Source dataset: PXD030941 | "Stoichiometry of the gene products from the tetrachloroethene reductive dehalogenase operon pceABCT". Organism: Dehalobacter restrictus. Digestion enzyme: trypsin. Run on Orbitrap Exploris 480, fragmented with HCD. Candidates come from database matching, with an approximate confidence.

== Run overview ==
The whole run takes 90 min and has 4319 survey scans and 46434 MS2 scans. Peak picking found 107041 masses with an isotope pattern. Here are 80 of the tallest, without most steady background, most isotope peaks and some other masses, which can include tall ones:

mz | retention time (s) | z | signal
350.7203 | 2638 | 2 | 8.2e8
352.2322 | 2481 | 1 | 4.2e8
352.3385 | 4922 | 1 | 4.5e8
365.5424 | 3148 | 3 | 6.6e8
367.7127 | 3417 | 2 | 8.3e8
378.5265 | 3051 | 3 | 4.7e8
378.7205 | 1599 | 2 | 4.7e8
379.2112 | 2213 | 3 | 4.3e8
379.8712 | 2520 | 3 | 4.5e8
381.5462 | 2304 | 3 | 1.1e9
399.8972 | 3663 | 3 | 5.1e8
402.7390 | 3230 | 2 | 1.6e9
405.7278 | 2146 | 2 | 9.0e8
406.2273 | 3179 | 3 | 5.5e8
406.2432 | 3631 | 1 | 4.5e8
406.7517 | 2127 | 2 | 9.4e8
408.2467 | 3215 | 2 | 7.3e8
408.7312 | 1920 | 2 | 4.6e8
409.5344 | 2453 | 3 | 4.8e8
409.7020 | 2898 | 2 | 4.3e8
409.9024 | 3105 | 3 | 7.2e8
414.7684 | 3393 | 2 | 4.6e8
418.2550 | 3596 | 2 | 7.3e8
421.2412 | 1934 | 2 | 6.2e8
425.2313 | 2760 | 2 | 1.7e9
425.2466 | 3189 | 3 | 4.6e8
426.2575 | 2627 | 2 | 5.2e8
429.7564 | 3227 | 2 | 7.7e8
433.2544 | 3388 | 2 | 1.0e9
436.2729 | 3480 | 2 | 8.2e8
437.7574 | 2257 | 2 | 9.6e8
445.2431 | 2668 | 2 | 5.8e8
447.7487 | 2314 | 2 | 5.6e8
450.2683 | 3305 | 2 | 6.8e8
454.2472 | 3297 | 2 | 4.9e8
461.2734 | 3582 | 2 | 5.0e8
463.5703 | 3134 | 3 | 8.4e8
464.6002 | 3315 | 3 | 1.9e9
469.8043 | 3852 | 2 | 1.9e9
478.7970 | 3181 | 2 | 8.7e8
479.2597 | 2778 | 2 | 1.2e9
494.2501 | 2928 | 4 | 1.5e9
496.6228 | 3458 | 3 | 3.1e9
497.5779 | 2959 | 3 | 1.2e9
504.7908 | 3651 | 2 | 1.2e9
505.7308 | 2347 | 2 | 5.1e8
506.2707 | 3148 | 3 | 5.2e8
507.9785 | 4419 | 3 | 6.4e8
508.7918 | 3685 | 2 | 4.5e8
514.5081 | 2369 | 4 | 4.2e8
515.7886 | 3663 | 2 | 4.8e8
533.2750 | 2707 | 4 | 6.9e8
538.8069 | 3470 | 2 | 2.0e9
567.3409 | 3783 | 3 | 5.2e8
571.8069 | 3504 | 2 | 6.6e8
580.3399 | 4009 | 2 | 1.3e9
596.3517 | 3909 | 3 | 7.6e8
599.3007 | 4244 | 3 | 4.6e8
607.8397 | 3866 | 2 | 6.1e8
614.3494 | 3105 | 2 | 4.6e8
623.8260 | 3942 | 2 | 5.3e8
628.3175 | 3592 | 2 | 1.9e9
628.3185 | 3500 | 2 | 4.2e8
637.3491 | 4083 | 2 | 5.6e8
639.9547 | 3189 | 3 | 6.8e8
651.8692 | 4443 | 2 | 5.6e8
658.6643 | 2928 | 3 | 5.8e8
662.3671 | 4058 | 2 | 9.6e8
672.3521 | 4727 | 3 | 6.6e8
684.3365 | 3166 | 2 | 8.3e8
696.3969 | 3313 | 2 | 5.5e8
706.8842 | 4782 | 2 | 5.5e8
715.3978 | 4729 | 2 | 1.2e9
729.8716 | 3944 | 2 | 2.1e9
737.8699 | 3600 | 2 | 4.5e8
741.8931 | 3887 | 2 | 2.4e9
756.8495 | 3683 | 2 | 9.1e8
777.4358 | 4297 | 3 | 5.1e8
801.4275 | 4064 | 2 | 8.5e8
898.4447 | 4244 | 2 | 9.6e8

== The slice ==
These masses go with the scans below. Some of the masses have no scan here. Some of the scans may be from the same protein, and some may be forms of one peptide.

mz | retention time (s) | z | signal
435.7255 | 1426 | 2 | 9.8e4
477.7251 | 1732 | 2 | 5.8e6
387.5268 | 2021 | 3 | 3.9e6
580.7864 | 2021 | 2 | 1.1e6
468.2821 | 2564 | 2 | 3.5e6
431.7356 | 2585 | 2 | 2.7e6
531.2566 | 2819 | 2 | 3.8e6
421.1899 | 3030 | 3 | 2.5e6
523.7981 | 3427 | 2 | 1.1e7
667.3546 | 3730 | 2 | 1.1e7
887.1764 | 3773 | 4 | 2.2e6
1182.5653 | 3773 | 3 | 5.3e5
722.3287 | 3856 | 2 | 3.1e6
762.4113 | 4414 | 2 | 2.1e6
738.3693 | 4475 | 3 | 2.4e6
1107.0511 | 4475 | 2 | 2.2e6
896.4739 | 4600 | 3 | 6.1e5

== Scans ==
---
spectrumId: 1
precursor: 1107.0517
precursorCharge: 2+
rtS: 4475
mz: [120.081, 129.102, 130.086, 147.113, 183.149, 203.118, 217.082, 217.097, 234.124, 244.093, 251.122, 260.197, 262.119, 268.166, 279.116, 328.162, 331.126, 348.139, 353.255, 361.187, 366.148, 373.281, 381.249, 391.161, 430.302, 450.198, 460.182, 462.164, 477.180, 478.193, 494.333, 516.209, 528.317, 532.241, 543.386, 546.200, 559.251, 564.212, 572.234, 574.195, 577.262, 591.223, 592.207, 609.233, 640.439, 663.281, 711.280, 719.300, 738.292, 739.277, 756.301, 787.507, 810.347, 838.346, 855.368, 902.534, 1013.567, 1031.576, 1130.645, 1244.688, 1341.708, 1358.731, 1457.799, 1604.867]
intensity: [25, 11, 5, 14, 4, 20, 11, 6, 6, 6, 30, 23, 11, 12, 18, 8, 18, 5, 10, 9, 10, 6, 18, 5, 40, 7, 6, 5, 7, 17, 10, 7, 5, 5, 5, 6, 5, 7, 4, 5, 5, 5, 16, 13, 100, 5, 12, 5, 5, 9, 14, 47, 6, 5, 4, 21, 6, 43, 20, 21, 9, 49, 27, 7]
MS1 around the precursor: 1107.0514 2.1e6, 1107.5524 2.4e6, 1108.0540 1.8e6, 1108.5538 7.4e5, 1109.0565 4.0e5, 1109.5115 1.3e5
Peptide: FMSENFVNNVEDFPIGIIK (firm)
What each peak is: 147.113 is y1 +K; 260.197 is y2 +I; 373.281 is y3 +I; 430.302 is y4 +G; 543.386 is y5 +I; 640.439 is y6 +P; 787.507 is y7 +F; 902.534 is y8 +D; 1031.576 is y9 +E; 1130.645 is y10 +V; 1244.688 is y11 +N; 1358.731 is y12 +N; 1457.799 is y13 +V; 1604.867 is y14 +F; 279.116 is b2 +FM; 366.148 is b3 +S; 609.233 is b5 +EN; 756.301 is b6 +F; 855.368 is b7 +V; 129.102 is y1-H2O; 130.086 is y1-NH3; 1013.567 is y9-H2O; 1341.708 is y12-NH3; 348.139 is b3-H2O; 477.180 is b4-H2O; 591.223 is b5-H2O; 592.207 is b5-NH3; 738.292 is b6-H2O; 739.277 is b6-NH3; 838.346 is b7-NH3; 251.122 is a2; 217.082 is int(SE); 234.124 is int(NF-CO); 244.093 is int(EN); 262.119 is int(NF); 268.166 is int(PIG); 328.162 is int(VNN); 331.126 is int(SEN); 361.187 is int(NFV); 381.249 is int(PIGI); 391.161 is int(ENF); 462.164 is int(MSEN); 478.193 is int(SENF); 494.333 is int(PIGII); 120.081 is immonium F

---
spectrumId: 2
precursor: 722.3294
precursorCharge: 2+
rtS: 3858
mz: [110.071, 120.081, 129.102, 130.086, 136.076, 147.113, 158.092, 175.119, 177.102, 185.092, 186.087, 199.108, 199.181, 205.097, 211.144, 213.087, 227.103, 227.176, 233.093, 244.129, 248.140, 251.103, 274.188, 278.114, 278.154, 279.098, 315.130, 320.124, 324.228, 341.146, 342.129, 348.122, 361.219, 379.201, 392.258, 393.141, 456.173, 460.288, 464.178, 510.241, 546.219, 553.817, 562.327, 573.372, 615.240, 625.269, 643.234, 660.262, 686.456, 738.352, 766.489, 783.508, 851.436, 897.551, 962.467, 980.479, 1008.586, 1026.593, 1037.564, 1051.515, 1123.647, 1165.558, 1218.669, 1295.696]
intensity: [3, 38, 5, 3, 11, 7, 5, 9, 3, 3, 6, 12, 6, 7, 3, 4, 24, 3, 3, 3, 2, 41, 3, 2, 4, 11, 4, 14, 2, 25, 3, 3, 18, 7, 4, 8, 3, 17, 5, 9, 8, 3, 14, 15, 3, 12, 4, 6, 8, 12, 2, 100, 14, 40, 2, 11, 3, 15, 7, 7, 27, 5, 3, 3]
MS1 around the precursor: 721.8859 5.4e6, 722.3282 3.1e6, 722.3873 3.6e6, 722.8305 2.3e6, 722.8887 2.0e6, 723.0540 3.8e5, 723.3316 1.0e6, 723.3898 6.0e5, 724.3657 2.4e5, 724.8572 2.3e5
Peptide: DYNAELIDMTMK (firm)
What each peak is: 147.113 is y1 +K; 278.154 is y2 +M; 379.201 is y3 +T; 510.241 is y4 +M; 625.269 is y5 +D; 738.352 is y6 +I; 851.436 is y7 +L; 980.479 is y8 +E; 1051.515 is y9 +A; 1165.558 is y10 +N; 279.098 is b2 +DY; 393.141 is b3 +N; 464.178 is b4 +A; 129.102 is y1-H2O; 130.086 is y1-NH3; 962.467 is y8-H2O; 251.103 is a2; 315.130 is int(NAE); 348.122 is int(DMT); 136.076 is immonium Y

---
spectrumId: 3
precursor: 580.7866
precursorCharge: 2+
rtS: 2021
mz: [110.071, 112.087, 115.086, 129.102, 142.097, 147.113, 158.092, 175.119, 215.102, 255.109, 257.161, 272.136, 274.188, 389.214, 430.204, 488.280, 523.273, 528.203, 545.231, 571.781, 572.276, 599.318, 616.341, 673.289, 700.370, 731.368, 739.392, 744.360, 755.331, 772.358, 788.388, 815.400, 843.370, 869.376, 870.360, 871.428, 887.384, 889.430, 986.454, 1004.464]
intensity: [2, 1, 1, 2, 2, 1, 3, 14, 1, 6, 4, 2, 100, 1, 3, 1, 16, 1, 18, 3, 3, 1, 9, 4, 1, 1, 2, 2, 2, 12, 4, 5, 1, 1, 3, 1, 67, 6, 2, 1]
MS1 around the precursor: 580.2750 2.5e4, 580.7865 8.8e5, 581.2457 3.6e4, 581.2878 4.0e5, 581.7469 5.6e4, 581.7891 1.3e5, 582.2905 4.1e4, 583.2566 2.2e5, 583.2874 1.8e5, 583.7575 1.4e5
Peptide: DRTGDQVDVR (firm)
What each peak is: 175.119 is y1 +R; 274.188 is y2 +V; 389.214 is y3 +D; 488.280 is y4 +V; 616.341 is y5 +Q; 731.368 is y6 +D; 788.388 is y7 +G; 889.430 is y8 +T; 523.273 is y9++ +R; 272.136 is b2 +DR; 430.204 is b4 +TG; 545.231 is b5 +D; 673.289 is b6 +Q; 772.358 is b7 +V; 887.384 is b8 +D; 986.454 is b9 +V; 158.092 is y1-NH3; 257.161 is y2-NH3; 599.318 is y5-NH3; 871.428 is y8-H2O; 255.109 is b2-NH3; 528.203 is b5-NH3; 755.331 is b7-NH3; 869.376 is b8-H2O; 870.360 is b8-NH3; 744.360 is a7; 571.781 is prec-H2O++; 572.276 is prec-NH3++; 215.102 is int(VD); 112.087 is immonium R-NH3

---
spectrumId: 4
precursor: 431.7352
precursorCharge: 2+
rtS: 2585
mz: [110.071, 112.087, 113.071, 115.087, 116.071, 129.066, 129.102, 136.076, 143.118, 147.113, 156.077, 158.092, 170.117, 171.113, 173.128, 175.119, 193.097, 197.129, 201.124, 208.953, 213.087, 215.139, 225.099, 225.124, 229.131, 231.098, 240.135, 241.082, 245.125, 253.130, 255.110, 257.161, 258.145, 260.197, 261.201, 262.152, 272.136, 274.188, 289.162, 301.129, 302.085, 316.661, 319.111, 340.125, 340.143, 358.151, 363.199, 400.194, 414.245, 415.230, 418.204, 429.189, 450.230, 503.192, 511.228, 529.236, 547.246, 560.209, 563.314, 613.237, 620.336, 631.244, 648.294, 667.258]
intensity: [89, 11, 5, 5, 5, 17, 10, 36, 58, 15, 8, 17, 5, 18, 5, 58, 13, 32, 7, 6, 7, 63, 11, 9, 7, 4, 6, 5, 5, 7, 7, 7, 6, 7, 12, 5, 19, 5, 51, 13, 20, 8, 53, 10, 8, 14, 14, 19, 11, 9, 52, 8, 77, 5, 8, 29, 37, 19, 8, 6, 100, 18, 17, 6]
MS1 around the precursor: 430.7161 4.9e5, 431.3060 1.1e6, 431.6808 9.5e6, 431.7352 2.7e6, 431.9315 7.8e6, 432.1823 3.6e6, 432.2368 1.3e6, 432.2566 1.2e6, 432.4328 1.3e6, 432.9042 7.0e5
Peptide: EIGLSTSR (firm)
What each peak is: 175.119 is y1 +R; 262.152 is y2 +S; 363.199 is y3 +T; 450.230 is y4 +S; 563.314 is y5 +L; 620.336 is y6 +G; 158.092 is y1-NH3; 245.125 is y2-NH3; 225.124 is b2-H2O; 215.139 is a2; 240.135 is int(GLS-H2O); 258.145 is int(GLS); 112.087 is immonium R-NH3

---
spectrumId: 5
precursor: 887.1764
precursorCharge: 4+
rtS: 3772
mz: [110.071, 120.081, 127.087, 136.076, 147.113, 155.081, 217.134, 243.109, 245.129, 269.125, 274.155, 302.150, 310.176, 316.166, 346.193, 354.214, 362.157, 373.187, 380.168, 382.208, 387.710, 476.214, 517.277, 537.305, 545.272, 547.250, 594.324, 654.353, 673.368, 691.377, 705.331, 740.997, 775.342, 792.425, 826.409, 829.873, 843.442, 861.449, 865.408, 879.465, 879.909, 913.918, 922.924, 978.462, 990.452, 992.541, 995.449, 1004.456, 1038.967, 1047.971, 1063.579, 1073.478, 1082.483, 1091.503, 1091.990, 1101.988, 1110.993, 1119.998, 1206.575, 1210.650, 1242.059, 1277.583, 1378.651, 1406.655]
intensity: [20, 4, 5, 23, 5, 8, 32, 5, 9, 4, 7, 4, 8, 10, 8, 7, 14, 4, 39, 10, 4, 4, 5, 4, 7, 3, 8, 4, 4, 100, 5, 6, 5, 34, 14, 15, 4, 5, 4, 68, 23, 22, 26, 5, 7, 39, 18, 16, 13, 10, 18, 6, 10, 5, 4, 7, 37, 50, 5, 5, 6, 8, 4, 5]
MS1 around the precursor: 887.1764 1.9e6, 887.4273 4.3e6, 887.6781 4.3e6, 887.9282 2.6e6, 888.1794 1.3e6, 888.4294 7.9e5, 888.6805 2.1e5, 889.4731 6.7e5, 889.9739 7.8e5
Peptide: NQHPIDTTALDAEHDVSYSSGPFALSTPGGGLYK (firm)
What each peak is: 147.113 is y1 +K; 310.176 is y2 +Y; 537.305 is y5 +GGL; 594.324 is y6 +G; 691.377 is y7 +P; 346.193 is y7++; 792.425 is y8 +T; 879.465 is y9 +S; 992.541 is y10 +L; 1063.579 is y11 +A; 1210.650 is y12 +F; 654.353 is y13++ +P; 243.109 is b2 +NQ; 380.168 is b3 +H; 705.331 is b6 +PID; 978.462 is b9 +TTA; 1206.575 is b11 +LD; 1406.655 is b13 +AE; 829.873 is b15++ +HD; 922.924 is b17++ +VS; 1004.456 is b18++ +Y; 1047.971 is b19++ +S; 1119.998 is b21++ +SG; 1242.059 is b23++ +PF; 1277.583 is b24++ +A; 387.710 is y8-H2O++; 861.449 is y9-H2O; 362.157 is b3-H2O; 913.918 is b17-H2O++; 995.449 is b18-H2O++; 1038.967 is b19-H2O++; 1082.483 is b20-H2O++; 1110.993 is b21-H2O++; 1378.651 is a13; 127.087 is int(GP-CO); 155.081 is int(GP); 217.134 is int(PF-CO); 245.129 is int(PF); 269.125 is int(PGGG); 302.150 is int(GPF); 316.166 is int(PFA); 373.187 is int(GPFA); 382.208 is int(PGGGL); 545.272 is int(PGGGLY); 110.071 is immonium H; 120.081 is immonium F; 136.076 is immonium Y

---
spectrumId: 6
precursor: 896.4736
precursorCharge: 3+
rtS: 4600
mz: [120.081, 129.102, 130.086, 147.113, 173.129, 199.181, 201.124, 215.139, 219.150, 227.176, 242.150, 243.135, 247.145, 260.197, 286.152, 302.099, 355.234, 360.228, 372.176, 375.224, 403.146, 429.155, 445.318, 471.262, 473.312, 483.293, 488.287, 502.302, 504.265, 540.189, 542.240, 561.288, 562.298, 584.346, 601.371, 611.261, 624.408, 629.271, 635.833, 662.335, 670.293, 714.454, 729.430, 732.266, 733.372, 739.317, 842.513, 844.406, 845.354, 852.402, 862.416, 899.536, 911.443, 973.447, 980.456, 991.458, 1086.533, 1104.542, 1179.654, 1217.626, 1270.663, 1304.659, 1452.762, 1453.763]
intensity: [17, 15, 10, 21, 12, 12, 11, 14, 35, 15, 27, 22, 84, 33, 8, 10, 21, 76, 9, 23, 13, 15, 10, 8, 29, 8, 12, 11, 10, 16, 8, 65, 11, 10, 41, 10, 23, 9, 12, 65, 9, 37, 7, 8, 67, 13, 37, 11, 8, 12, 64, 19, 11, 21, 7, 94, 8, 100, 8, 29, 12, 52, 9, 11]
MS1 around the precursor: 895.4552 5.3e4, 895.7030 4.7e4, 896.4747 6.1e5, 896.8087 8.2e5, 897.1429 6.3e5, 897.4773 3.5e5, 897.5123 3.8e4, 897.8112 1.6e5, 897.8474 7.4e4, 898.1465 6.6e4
Peptide: VFILQLQGPNC[Carbamidomethyl]LSILEEATGEDLK (firm)
What each peak is: 147.113 is y1 +K; 260.197 is y2 +L; 375.224 is y3 +D; 504.265 is y4 +E; 561.288 is y5 +G; 662.335 is y6 +T; 733.372 is y7 +A; 862.416 is y8 +E; 991.458 is y9 +E; 1104.542 is y10 +L; 1217.626 is y11 +I; 1304.659 is y12 +S; 247.145 is b2 +VF; 360.228 is b3 +I; 473.312 is b4 +L; 601.371 is b5 +Q; 714.454 is b6 +L; 842.513 is b7 +Q; 899.536 is b8 +G; 1270.663 is b11 +PNC[Carbamidomethyl]; 129.102 is y1-H2O; 130.086 is y1-NH3; 844.406 is y8-H2O; 973.447 is y9-H2O; 1086.533 is y10-H2O; 584.346 is b5-NH3; 1452.762 is b13-H2O; 1453.763 is b13-NH3; 219.150 is a2; 445.318 is a4; 173.129 is int(LS-CO); 199.181 is int(IL-CO); 201.124 is int(LS); 215.139 is int(LE-CO); 227.176 is int(IL); 242.150 is int(LQ); 243.135 is int(LE); 302.099 is int(GED); 355.234 is int(ILQ); 372.176 is int(LEE); 403.146 is int(TGED); 429.155 is int(GPNC[Carbamidomethyl]); 483.293 is int(LQLQ); 502.302 is int(FILQ); 120.081 is immonium F

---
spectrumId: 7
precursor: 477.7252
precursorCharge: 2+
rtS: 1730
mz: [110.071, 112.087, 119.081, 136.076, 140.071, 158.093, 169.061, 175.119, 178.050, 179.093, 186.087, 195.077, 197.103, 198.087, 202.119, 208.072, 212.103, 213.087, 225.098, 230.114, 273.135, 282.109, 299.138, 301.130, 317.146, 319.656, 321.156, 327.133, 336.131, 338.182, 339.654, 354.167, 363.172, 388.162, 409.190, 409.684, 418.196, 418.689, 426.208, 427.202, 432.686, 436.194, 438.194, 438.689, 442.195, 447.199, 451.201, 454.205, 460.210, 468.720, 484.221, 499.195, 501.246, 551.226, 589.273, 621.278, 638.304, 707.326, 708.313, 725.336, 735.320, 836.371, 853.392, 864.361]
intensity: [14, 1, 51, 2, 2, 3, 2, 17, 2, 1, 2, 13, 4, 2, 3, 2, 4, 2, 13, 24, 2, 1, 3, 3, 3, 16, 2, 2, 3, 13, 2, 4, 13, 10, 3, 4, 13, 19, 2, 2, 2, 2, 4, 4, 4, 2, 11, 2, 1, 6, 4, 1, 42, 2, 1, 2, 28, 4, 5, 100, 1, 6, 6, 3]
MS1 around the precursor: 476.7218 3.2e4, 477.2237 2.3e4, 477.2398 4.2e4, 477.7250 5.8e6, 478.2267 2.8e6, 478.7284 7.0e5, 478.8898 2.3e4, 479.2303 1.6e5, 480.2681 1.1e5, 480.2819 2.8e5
Peptide: TQSHYYR (firm)
What each peak is: 175.119 is y1 +R; 338.182 is y2 +Y; 501.246 is y3 +Y; 638.304 is y4 +H; 319.656 is y4++; 725.336 is y5 +S; 363.172 is y5++; 853.392 is y6 +Q; 427.202 is y6++; 230.114 is b2 +TQ; 317.146 is b3 +S; 454.205 is b4 +H; 158.093 is y1-NH3; 321.156 is y2-NH3; 484.221 is y3-NH3; 621.278 is y4-NH3; 707.326 is y5-H2O; 708.313 is y5-NH3; 354.167 is y5-H2O++; 836.371 is y6-NH3; 418.196 is y6-H2O++; 418.689 is y6-NH3++; 212.103 is b2-H2O; 213.087 is b2-NH3; 299.138 is b3-H2O; 436.194 is b4-H2O; 202.119 is a2; 426.208 is a4; 468.720 is prec-H2O++; 197.103 is int(SH-CO); 225.098 is int(SH); 273.135 is int(HY-CO); 301.130 is int(HY); 327.133 is int(YY); 388.162 is int(SHY); 551.226 is int(SHYY); 110.071 is immonium H; 112.087 is immonium R-NH3; 136.076 is immonium Y

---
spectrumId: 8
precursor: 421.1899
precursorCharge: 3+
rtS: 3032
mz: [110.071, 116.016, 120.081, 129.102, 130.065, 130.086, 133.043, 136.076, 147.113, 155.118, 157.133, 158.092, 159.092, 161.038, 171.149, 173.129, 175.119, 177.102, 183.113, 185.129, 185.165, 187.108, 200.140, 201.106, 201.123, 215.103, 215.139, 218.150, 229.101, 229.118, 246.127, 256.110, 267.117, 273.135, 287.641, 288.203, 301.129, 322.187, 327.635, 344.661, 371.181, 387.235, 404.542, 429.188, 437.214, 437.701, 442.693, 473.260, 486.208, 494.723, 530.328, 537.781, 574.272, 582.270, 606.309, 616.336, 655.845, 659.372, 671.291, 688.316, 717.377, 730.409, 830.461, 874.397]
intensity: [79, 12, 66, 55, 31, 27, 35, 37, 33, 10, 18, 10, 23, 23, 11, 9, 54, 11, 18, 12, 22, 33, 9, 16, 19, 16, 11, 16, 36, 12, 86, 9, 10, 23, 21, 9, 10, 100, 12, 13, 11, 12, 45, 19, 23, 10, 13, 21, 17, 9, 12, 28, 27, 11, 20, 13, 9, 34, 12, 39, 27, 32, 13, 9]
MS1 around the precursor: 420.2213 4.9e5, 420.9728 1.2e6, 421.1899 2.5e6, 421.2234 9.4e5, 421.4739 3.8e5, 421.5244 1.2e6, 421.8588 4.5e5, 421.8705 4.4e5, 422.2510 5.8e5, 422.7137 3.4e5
Peptide: C[Carbamidomethyl]INWNHDFR (firm)
What each peak is: 175.119 is y1 +R; 322.187 is y2 +F; 437.214 is y3 +D; 574.272 is y4 +H; 287.641 is y4++; 688.316 is y5 +N; 344.661 is y5++; 874.397 is y6 +W; 437.701 is y6++; 494.723 is y7++ +N; 158.092 is y1-NH3; 671.291 is y5-NH3; 429.188 is y6-NH3++; 486.208 is y7-NH3++; 256.110 is b2-H2O; 133.043 is a1; 246.127 is a2; 273.135 is int(NW-CO); 301.129 is int(NW); 110.071 is immonium H; 120.081 is immonium F; 159.092 is immonium W

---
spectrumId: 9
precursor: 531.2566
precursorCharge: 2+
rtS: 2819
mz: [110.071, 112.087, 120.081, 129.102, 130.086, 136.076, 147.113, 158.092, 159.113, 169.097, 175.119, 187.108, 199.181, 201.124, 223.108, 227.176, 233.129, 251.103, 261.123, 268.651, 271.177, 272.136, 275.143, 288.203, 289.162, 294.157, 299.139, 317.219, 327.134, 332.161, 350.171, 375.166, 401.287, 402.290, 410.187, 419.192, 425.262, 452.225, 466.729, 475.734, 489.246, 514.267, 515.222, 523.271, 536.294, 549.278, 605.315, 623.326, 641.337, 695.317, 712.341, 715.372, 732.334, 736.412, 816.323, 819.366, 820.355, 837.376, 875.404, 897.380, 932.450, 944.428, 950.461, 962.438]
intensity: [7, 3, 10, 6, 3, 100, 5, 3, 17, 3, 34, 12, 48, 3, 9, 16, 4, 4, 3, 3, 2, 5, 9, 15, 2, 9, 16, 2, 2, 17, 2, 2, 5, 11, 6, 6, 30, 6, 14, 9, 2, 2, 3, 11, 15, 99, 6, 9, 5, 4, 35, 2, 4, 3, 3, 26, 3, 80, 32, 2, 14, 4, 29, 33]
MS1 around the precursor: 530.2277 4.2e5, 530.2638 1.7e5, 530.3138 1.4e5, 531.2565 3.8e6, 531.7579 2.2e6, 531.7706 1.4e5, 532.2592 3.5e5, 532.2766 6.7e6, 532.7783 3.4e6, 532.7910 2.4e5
Peptide: VSYYPYNR (firm)
What each peak is: 175.119 is y1 +R; 289.162 is y2 +N; 452.225 is y3 +Y; 549.278 is y4 +P; 275.143 is y4++; 712.341 is y5 +Y; 875.404 is y6 +Y; 962.438 is y7 +S; 187.108 is b2 +VS; 350.171 is b3 +Y; 158.092 is y1-NH3; 272.136 is y2-NH3; 695.317 is y5-NH3; 944.428 is y7-H2O; 169.097 is b2-H2O; 332.161 is b3-H2O; 159.113 is a2; 223.108 is int(SY-CO); 233.129 is int(YP-CO); 251.103 is int(SY); 261.123 is int(YP); 299.139 is int(YY-CO); 327.134 is int(YY); 375.166 is int(PYN); 112.087 is immonium R-NH3; 136.076 is immonium Y

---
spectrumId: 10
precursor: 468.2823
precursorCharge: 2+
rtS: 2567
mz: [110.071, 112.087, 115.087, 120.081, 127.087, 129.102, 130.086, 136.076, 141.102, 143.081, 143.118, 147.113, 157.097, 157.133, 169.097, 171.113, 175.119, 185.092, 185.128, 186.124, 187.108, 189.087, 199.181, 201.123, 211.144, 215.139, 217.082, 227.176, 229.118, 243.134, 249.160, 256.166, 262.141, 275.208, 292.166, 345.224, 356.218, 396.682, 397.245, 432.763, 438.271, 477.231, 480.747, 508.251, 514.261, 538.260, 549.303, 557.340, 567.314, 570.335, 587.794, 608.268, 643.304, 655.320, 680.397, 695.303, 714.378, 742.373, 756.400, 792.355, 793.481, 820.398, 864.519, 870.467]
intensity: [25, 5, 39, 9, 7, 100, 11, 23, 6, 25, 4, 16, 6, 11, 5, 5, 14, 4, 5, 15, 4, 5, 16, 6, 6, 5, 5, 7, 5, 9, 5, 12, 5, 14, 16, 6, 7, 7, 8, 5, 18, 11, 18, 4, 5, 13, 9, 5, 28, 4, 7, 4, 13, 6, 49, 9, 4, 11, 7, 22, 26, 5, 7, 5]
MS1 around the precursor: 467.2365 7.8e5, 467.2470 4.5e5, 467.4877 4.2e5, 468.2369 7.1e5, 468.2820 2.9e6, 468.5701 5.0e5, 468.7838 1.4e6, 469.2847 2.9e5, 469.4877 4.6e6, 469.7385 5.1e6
Peptide: AALLEYKK (firm)
What each peak is: 147.113 is y1 +K; 275.208 is y2 +K; 438.271 is y3 +Y; 567.314 is y4 +E; 680.397 is y5 +L; 793.481 is y6 +L; 397.245 is y6++; 864.519 is y7 +A; 432.763 is y7++; 143.081 is b2 +AA; 256.166 is b3 +L; 129.102 is y1-H2O; 130.086 is y1-NH3; 549.303 is y4-H2O; 115.087 is a2; 356.218 is int(LLE); 136.076 is immonium Y

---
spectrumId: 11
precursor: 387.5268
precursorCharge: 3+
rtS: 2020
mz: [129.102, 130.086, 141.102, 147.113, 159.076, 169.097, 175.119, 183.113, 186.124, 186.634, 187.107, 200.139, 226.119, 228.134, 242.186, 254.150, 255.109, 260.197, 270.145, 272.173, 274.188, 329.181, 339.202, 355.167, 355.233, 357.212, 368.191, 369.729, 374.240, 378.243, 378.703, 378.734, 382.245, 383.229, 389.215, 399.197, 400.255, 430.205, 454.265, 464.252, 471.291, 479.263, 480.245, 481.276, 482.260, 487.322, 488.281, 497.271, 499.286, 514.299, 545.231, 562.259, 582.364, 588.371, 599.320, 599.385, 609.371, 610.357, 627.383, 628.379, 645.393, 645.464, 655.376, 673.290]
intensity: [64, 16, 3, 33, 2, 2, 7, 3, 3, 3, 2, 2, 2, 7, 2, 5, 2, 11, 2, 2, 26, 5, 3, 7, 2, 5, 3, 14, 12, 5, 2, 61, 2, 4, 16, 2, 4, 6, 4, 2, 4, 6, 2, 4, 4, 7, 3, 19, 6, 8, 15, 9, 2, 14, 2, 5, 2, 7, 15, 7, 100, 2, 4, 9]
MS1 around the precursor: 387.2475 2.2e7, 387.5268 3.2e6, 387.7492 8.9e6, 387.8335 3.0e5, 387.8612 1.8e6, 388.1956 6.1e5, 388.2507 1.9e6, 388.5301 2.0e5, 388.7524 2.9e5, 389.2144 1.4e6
The same neutral mass as scan 3, in a different charge state and at about the same time. Recurring here: that scan's b4, b5, b6, y1, y2, y3 and y4.
Peptide: DRTGDQVDVR (firm)
What each peak is: 175.119 is y1 +R; 274.188 is y2 +V; 389.215 is y3 +D; 488.281 is y4 +V; 430.205 is b4; 545.231 is b5 +D; 673.290 is b6 +Q; 599.320 is y5-NH3; 255.109 is b2-NH3
Probably mixed in: KGTINLK [z=2] - 147.113 is y1; 186.124 is b2; 260.197 is y2; 374.240 is y3; 400.255 is b4; 487.322 is y4; 514.299 is b5; 588.371 is y5; 627.383 is b6; 645.393 is y6

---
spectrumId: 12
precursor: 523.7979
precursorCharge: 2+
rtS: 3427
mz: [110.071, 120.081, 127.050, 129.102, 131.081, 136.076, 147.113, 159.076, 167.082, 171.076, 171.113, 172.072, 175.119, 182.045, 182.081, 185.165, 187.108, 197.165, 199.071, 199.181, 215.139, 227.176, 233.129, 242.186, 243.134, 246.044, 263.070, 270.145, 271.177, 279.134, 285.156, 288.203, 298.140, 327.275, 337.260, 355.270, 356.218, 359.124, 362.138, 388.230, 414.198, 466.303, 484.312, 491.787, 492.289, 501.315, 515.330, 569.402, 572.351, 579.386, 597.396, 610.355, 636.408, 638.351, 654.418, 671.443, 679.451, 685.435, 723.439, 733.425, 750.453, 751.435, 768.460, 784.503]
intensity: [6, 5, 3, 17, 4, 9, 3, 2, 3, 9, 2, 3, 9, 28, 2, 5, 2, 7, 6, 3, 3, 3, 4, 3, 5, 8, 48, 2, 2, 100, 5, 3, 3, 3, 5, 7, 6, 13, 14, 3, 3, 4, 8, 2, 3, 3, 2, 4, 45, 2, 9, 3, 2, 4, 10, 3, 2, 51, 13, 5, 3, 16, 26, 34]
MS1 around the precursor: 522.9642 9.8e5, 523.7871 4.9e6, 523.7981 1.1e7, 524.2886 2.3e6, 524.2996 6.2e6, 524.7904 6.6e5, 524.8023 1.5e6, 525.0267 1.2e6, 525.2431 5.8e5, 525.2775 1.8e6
Peptide: KLIEIGNPY (firm)
What each peak is: 182.081 is y1 +Y; 279.134 is y2 +P; 242.186 is b2 +KL; 355.270 is b3 +I; 484.312 is b4 +E; 597.396 is b5 +I; 654.418 is b6 +G; 768.460 is b7 +N; 337.260 is b3-H2O; 466.303 is b4-H2O; 579.386 is b5-H2O; 636.408 is b6-H2O; 750.453 is b7-H2O; 751.435 is b7-NH3; 327.275 is a3; 569.402 is a5; 285.156 is int(IGN); 356.218 is int(LIE); 414.198 is int(EIGN); 136.076 is immonium Y

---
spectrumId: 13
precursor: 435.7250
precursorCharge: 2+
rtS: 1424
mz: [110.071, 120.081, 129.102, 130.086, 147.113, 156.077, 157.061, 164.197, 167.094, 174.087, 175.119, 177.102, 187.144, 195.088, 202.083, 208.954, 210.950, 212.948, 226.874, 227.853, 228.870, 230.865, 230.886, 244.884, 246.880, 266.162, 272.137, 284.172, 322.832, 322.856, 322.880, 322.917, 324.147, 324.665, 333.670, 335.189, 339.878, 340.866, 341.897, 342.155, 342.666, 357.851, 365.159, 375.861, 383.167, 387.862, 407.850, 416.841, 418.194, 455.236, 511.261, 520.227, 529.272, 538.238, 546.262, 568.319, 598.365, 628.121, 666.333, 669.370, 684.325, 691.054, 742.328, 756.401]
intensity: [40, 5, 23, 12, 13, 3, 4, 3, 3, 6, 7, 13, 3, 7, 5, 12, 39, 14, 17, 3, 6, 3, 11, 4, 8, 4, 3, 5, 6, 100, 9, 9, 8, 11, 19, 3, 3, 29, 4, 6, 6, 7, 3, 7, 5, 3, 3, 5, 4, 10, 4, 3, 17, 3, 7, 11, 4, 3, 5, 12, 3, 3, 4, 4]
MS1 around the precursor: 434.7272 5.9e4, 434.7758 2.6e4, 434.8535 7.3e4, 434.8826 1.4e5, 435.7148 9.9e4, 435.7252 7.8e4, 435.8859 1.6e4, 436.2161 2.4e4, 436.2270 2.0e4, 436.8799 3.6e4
Peptide: NSTINGHK (firm)
What each peak is: 147.113 is y1 +K; 284.172 is y2 +H; 455.236 is y4 +NG; 568.319 is y5 +I; 669.370 is y6 +T; 335.189 is y6++; 756.401 is y7 +S; 202.083 is b2 +NS; 129.102 is y1-H2O; 130.086 is y1-NH3; 266.162 is y2-H2O; 174.087 is a2; 110.071 is immonium H

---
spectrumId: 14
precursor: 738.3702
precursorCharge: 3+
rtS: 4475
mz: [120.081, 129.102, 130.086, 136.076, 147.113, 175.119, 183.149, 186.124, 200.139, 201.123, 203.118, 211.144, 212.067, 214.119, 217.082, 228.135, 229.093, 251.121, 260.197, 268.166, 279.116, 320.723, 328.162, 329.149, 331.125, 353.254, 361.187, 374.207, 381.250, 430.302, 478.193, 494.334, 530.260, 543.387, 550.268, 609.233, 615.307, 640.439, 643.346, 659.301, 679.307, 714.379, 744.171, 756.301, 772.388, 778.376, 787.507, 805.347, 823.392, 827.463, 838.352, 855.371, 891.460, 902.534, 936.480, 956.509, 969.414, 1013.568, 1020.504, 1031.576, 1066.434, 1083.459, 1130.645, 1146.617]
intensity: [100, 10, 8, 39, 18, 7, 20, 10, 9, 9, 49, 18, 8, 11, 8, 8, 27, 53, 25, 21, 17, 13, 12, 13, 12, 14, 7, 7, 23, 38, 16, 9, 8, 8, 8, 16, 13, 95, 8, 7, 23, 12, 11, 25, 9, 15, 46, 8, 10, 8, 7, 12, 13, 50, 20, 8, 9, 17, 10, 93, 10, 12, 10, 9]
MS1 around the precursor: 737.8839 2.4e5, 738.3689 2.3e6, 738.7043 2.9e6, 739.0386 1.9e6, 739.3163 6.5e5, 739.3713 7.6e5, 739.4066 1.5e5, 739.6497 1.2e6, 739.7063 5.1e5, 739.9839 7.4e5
The same neutral mass as scan 1, in a different charge state and at about the same time. Recurring here: scan 1's y2, y4, y5, y6, y7, y8, y9 and y10.
Peptide: FMSENFVNNVEDFPIGIIK (firm)
What each peak is: 147.113 is y1 +K; 260.197 is y2 +I; 430.302 is y4 +GI; 543.387 is y5 +I; 640.439 is y6 +P; 320.723 is y6++; 787.507 is y7 +F; 902.534 is y8 +D; 1031.576 is y9 +E; 1130.645 is y10 +V; 279.116 is b2 +FM; 609.233 is b5 +SEN; 756.301 is b6 +F; 855.371 is b7 +V; 969.414 is b8 +N; 1083.459 is b9 +N; 129.102 is y1-H2O; 130.086 is y1-NH3; 1013.568 is y9-H2O; 1066.434 is b9-NH3; 251.121 is a2; 183.149 is int(PI-CO); 186.124 is int(VN-CO); 211.144 is int(PI); 214.119 is int(VN); 217.082 is int(SE); 229.093 is int(NN); 268.166 is int(PIG); 328.162 is int(VNN); 331.125 is int(SEN); 361.187 is int(NFV); 381.250 is int(PIGI); 478.193 is int(SENF); 494.334 is int(PIGII); 120.081 is immonium F

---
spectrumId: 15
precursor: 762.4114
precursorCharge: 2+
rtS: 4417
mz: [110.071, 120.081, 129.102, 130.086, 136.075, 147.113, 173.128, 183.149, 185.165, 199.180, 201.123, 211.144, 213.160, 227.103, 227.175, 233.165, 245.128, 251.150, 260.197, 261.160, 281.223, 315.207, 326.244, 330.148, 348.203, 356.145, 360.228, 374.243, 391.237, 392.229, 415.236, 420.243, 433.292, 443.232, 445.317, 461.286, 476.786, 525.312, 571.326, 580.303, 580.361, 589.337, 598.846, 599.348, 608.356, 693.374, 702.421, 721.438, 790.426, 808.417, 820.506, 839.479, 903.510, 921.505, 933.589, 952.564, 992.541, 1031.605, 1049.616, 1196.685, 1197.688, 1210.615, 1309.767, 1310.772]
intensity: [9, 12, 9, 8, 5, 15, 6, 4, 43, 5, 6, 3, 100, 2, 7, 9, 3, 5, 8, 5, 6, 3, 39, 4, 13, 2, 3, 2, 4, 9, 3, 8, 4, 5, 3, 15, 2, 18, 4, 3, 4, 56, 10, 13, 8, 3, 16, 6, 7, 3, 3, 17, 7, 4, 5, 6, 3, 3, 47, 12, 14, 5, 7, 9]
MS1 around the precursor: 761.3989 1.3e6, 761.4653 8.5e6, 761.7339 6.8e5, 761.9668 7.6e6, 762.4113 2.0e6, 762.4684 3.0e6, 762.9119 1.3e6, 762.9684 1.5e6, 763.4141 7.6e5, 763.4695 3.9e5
Peptide: TVISMALLDLEYR (good)
What each peak is: 580.303 is y4; 808.417 is y6 +LD; 921.505 is y7 +L; 992.541 is y8 +A; 1210.615 is y10 +SM; 201.123 is b2 +TV; 173.128 is a2; 136.075 is immonium Y

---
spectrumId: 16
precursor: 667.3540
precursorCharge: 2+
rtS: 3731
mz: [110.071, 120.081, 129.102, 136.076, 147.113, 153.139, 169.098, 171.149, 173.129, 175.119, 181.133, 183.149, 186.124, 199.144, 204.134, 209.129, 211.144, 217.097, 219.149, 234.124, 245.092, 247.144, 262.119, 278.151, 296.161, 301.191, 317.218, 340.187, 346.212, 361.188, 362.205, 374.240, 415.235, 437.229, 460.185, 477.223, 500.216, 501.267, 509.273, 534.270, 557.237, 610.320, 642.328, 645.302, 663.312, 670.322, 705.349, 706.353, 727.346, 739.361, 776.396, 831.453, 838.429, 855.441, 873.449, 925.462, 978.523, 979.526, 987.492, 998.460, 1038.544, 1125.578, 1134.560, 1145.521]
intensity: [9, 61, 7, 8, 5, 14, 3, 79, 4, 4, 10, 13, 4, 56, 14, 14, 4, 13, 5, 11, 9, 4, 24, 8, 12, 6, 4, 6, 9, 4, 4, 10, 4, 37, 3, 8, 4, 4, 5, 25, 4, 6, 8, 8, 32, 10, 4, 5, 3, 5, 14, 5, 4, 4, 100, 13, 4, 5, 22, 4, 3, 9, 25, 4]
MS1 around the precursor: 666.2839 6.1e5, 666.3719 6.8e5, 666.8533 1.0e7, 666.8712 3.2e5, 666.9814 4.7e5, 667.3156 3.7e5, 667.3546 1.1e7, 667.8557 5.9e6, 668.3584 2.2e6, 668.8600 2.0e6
Peptide: VVFNPIEC[Carbamidomethyl]GLGK at M+1 (firm)
What each peak is: 147.113 is y1 +K; 204.134 is y2 +G; 317.218 is y3 +L; 374.240 is y4 +G; 534.270 is y5 +C[Carbamidomethyl]; 663.312 is y6 +E; 776.396 is y7 +I; 873.449 is y8 +P; 437.229 is y8++; 987.492 is y9 +N; 1134.560 is y10 +F; 199.144 is b2 +VV; 346.212 is b3 +F; 129.102 is y1-H2O; 186.124 is y2-H2O; 645.302 is y6-H2O; 855.441 is y8-H2O; 181.133 is b2-H2O; 171.149 is a2; 183.149 is int(PI-CO); 211.144 is int(PI); 219.149 is int(VF-CO); 234.124 is int(FN-CO); 247.144 is int(VF); 262.119 is int(FN); 340.187 is int(PIE); 361.188 is int(VFN); 460.185 is int(IEC[Carbamidomethyl]G); 500.216 is int(PIEC[Carbamidomethyl]); 557.237 is int(PIEC[Carbamidomethyl]G); 670.322 is int(PIEC[Carbamidomethyl]GL); 120.081 is immonium F

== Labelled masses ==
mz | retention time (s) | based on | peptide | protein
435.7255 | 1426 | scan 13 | NSTINGHK | Aminomethyl transferase family protein (A0A857DG85)
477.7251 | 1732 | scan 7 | TQSHYYR | Aminomethyl transferase family protein (A0A857DG85)
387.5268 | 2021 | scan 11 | DRTGDQVDVR | Aminomethyl transferase family protein (A0A857DG85)
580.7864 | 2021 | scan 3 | DRTGDQVDVR | Aminomethyl transferase family protein (A0A857DG85)
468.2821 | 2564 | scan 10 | AALLEYKK | Aminomethyl transferase family protein (A0A857DG85)
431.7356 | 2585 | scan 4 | EIGLSTSR | Aminomethyl transferase family protein (A0A857DG85)
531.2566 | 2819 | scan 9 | VSYYPYNR | Aminomethyl transferase family protein (A0A857DG85)
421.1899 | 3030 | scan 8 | C[Carbamidomethyl]INWNHDFR | Aminomethyl transferase family protein (A0A857DG85)
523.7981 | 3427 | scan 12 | KLIEIGNPY | Aminomethyl transferase family protein (A0A857DG85)
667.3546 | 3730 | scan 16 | VVFNPIEC[Carbamidomethyl]GLGK at M+1 | Aminomethyl transferase family protein (A0A857DG85)
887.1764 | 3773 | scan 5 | NQHPIDTTALDAEHDVSYSSGPFALSTPGGGLYK | Aminomethyl transferase family protein (A0A857DG85)
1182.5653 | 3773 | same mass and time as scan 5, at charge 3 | NQHPIDTTALDAEHDVSYSSGPFALSTPGGGLYK | Aminomethyl transferase family protein (A0A857DG85)
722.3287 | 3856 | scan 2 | DYNAELIDMTMK | Aminomethyl transferase family protein (A0A857DG85)
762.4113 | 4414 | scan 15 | TVISMALLDLEYR | Aminomethyl transferase family protein (A0A857DG85)
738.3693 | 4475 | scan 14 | FMSENFVNNVEDFPIGIIK | Aminomethyl transferase family protein (A0A857DG85)
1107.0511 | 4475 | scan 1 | FMSENFVNNVEDFPIGIIK | Aminomethyl transferase family protein (A0A857DG85)
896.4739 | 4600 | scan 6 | VFILQLQGPNC[Carbamidomethyl]LSILEEATGEDLK | Aminomethyl transferase family protein (A0A857DG85)

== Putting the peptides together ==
- Scans 1, 2, 3, 4, 5, 6, 7, 8, 9, 10, 11, 12, 13, 14, 15 and 16: 14 peptides of Aminomethyl transferase family protein (GQ588_06410, A0A857DG85). These scans cover residues 7-40, 88-106, 148-183, 192-199, 228-236, 313-333, 336-343, 406-433, 457-464 and 468-477 of its 482 residues.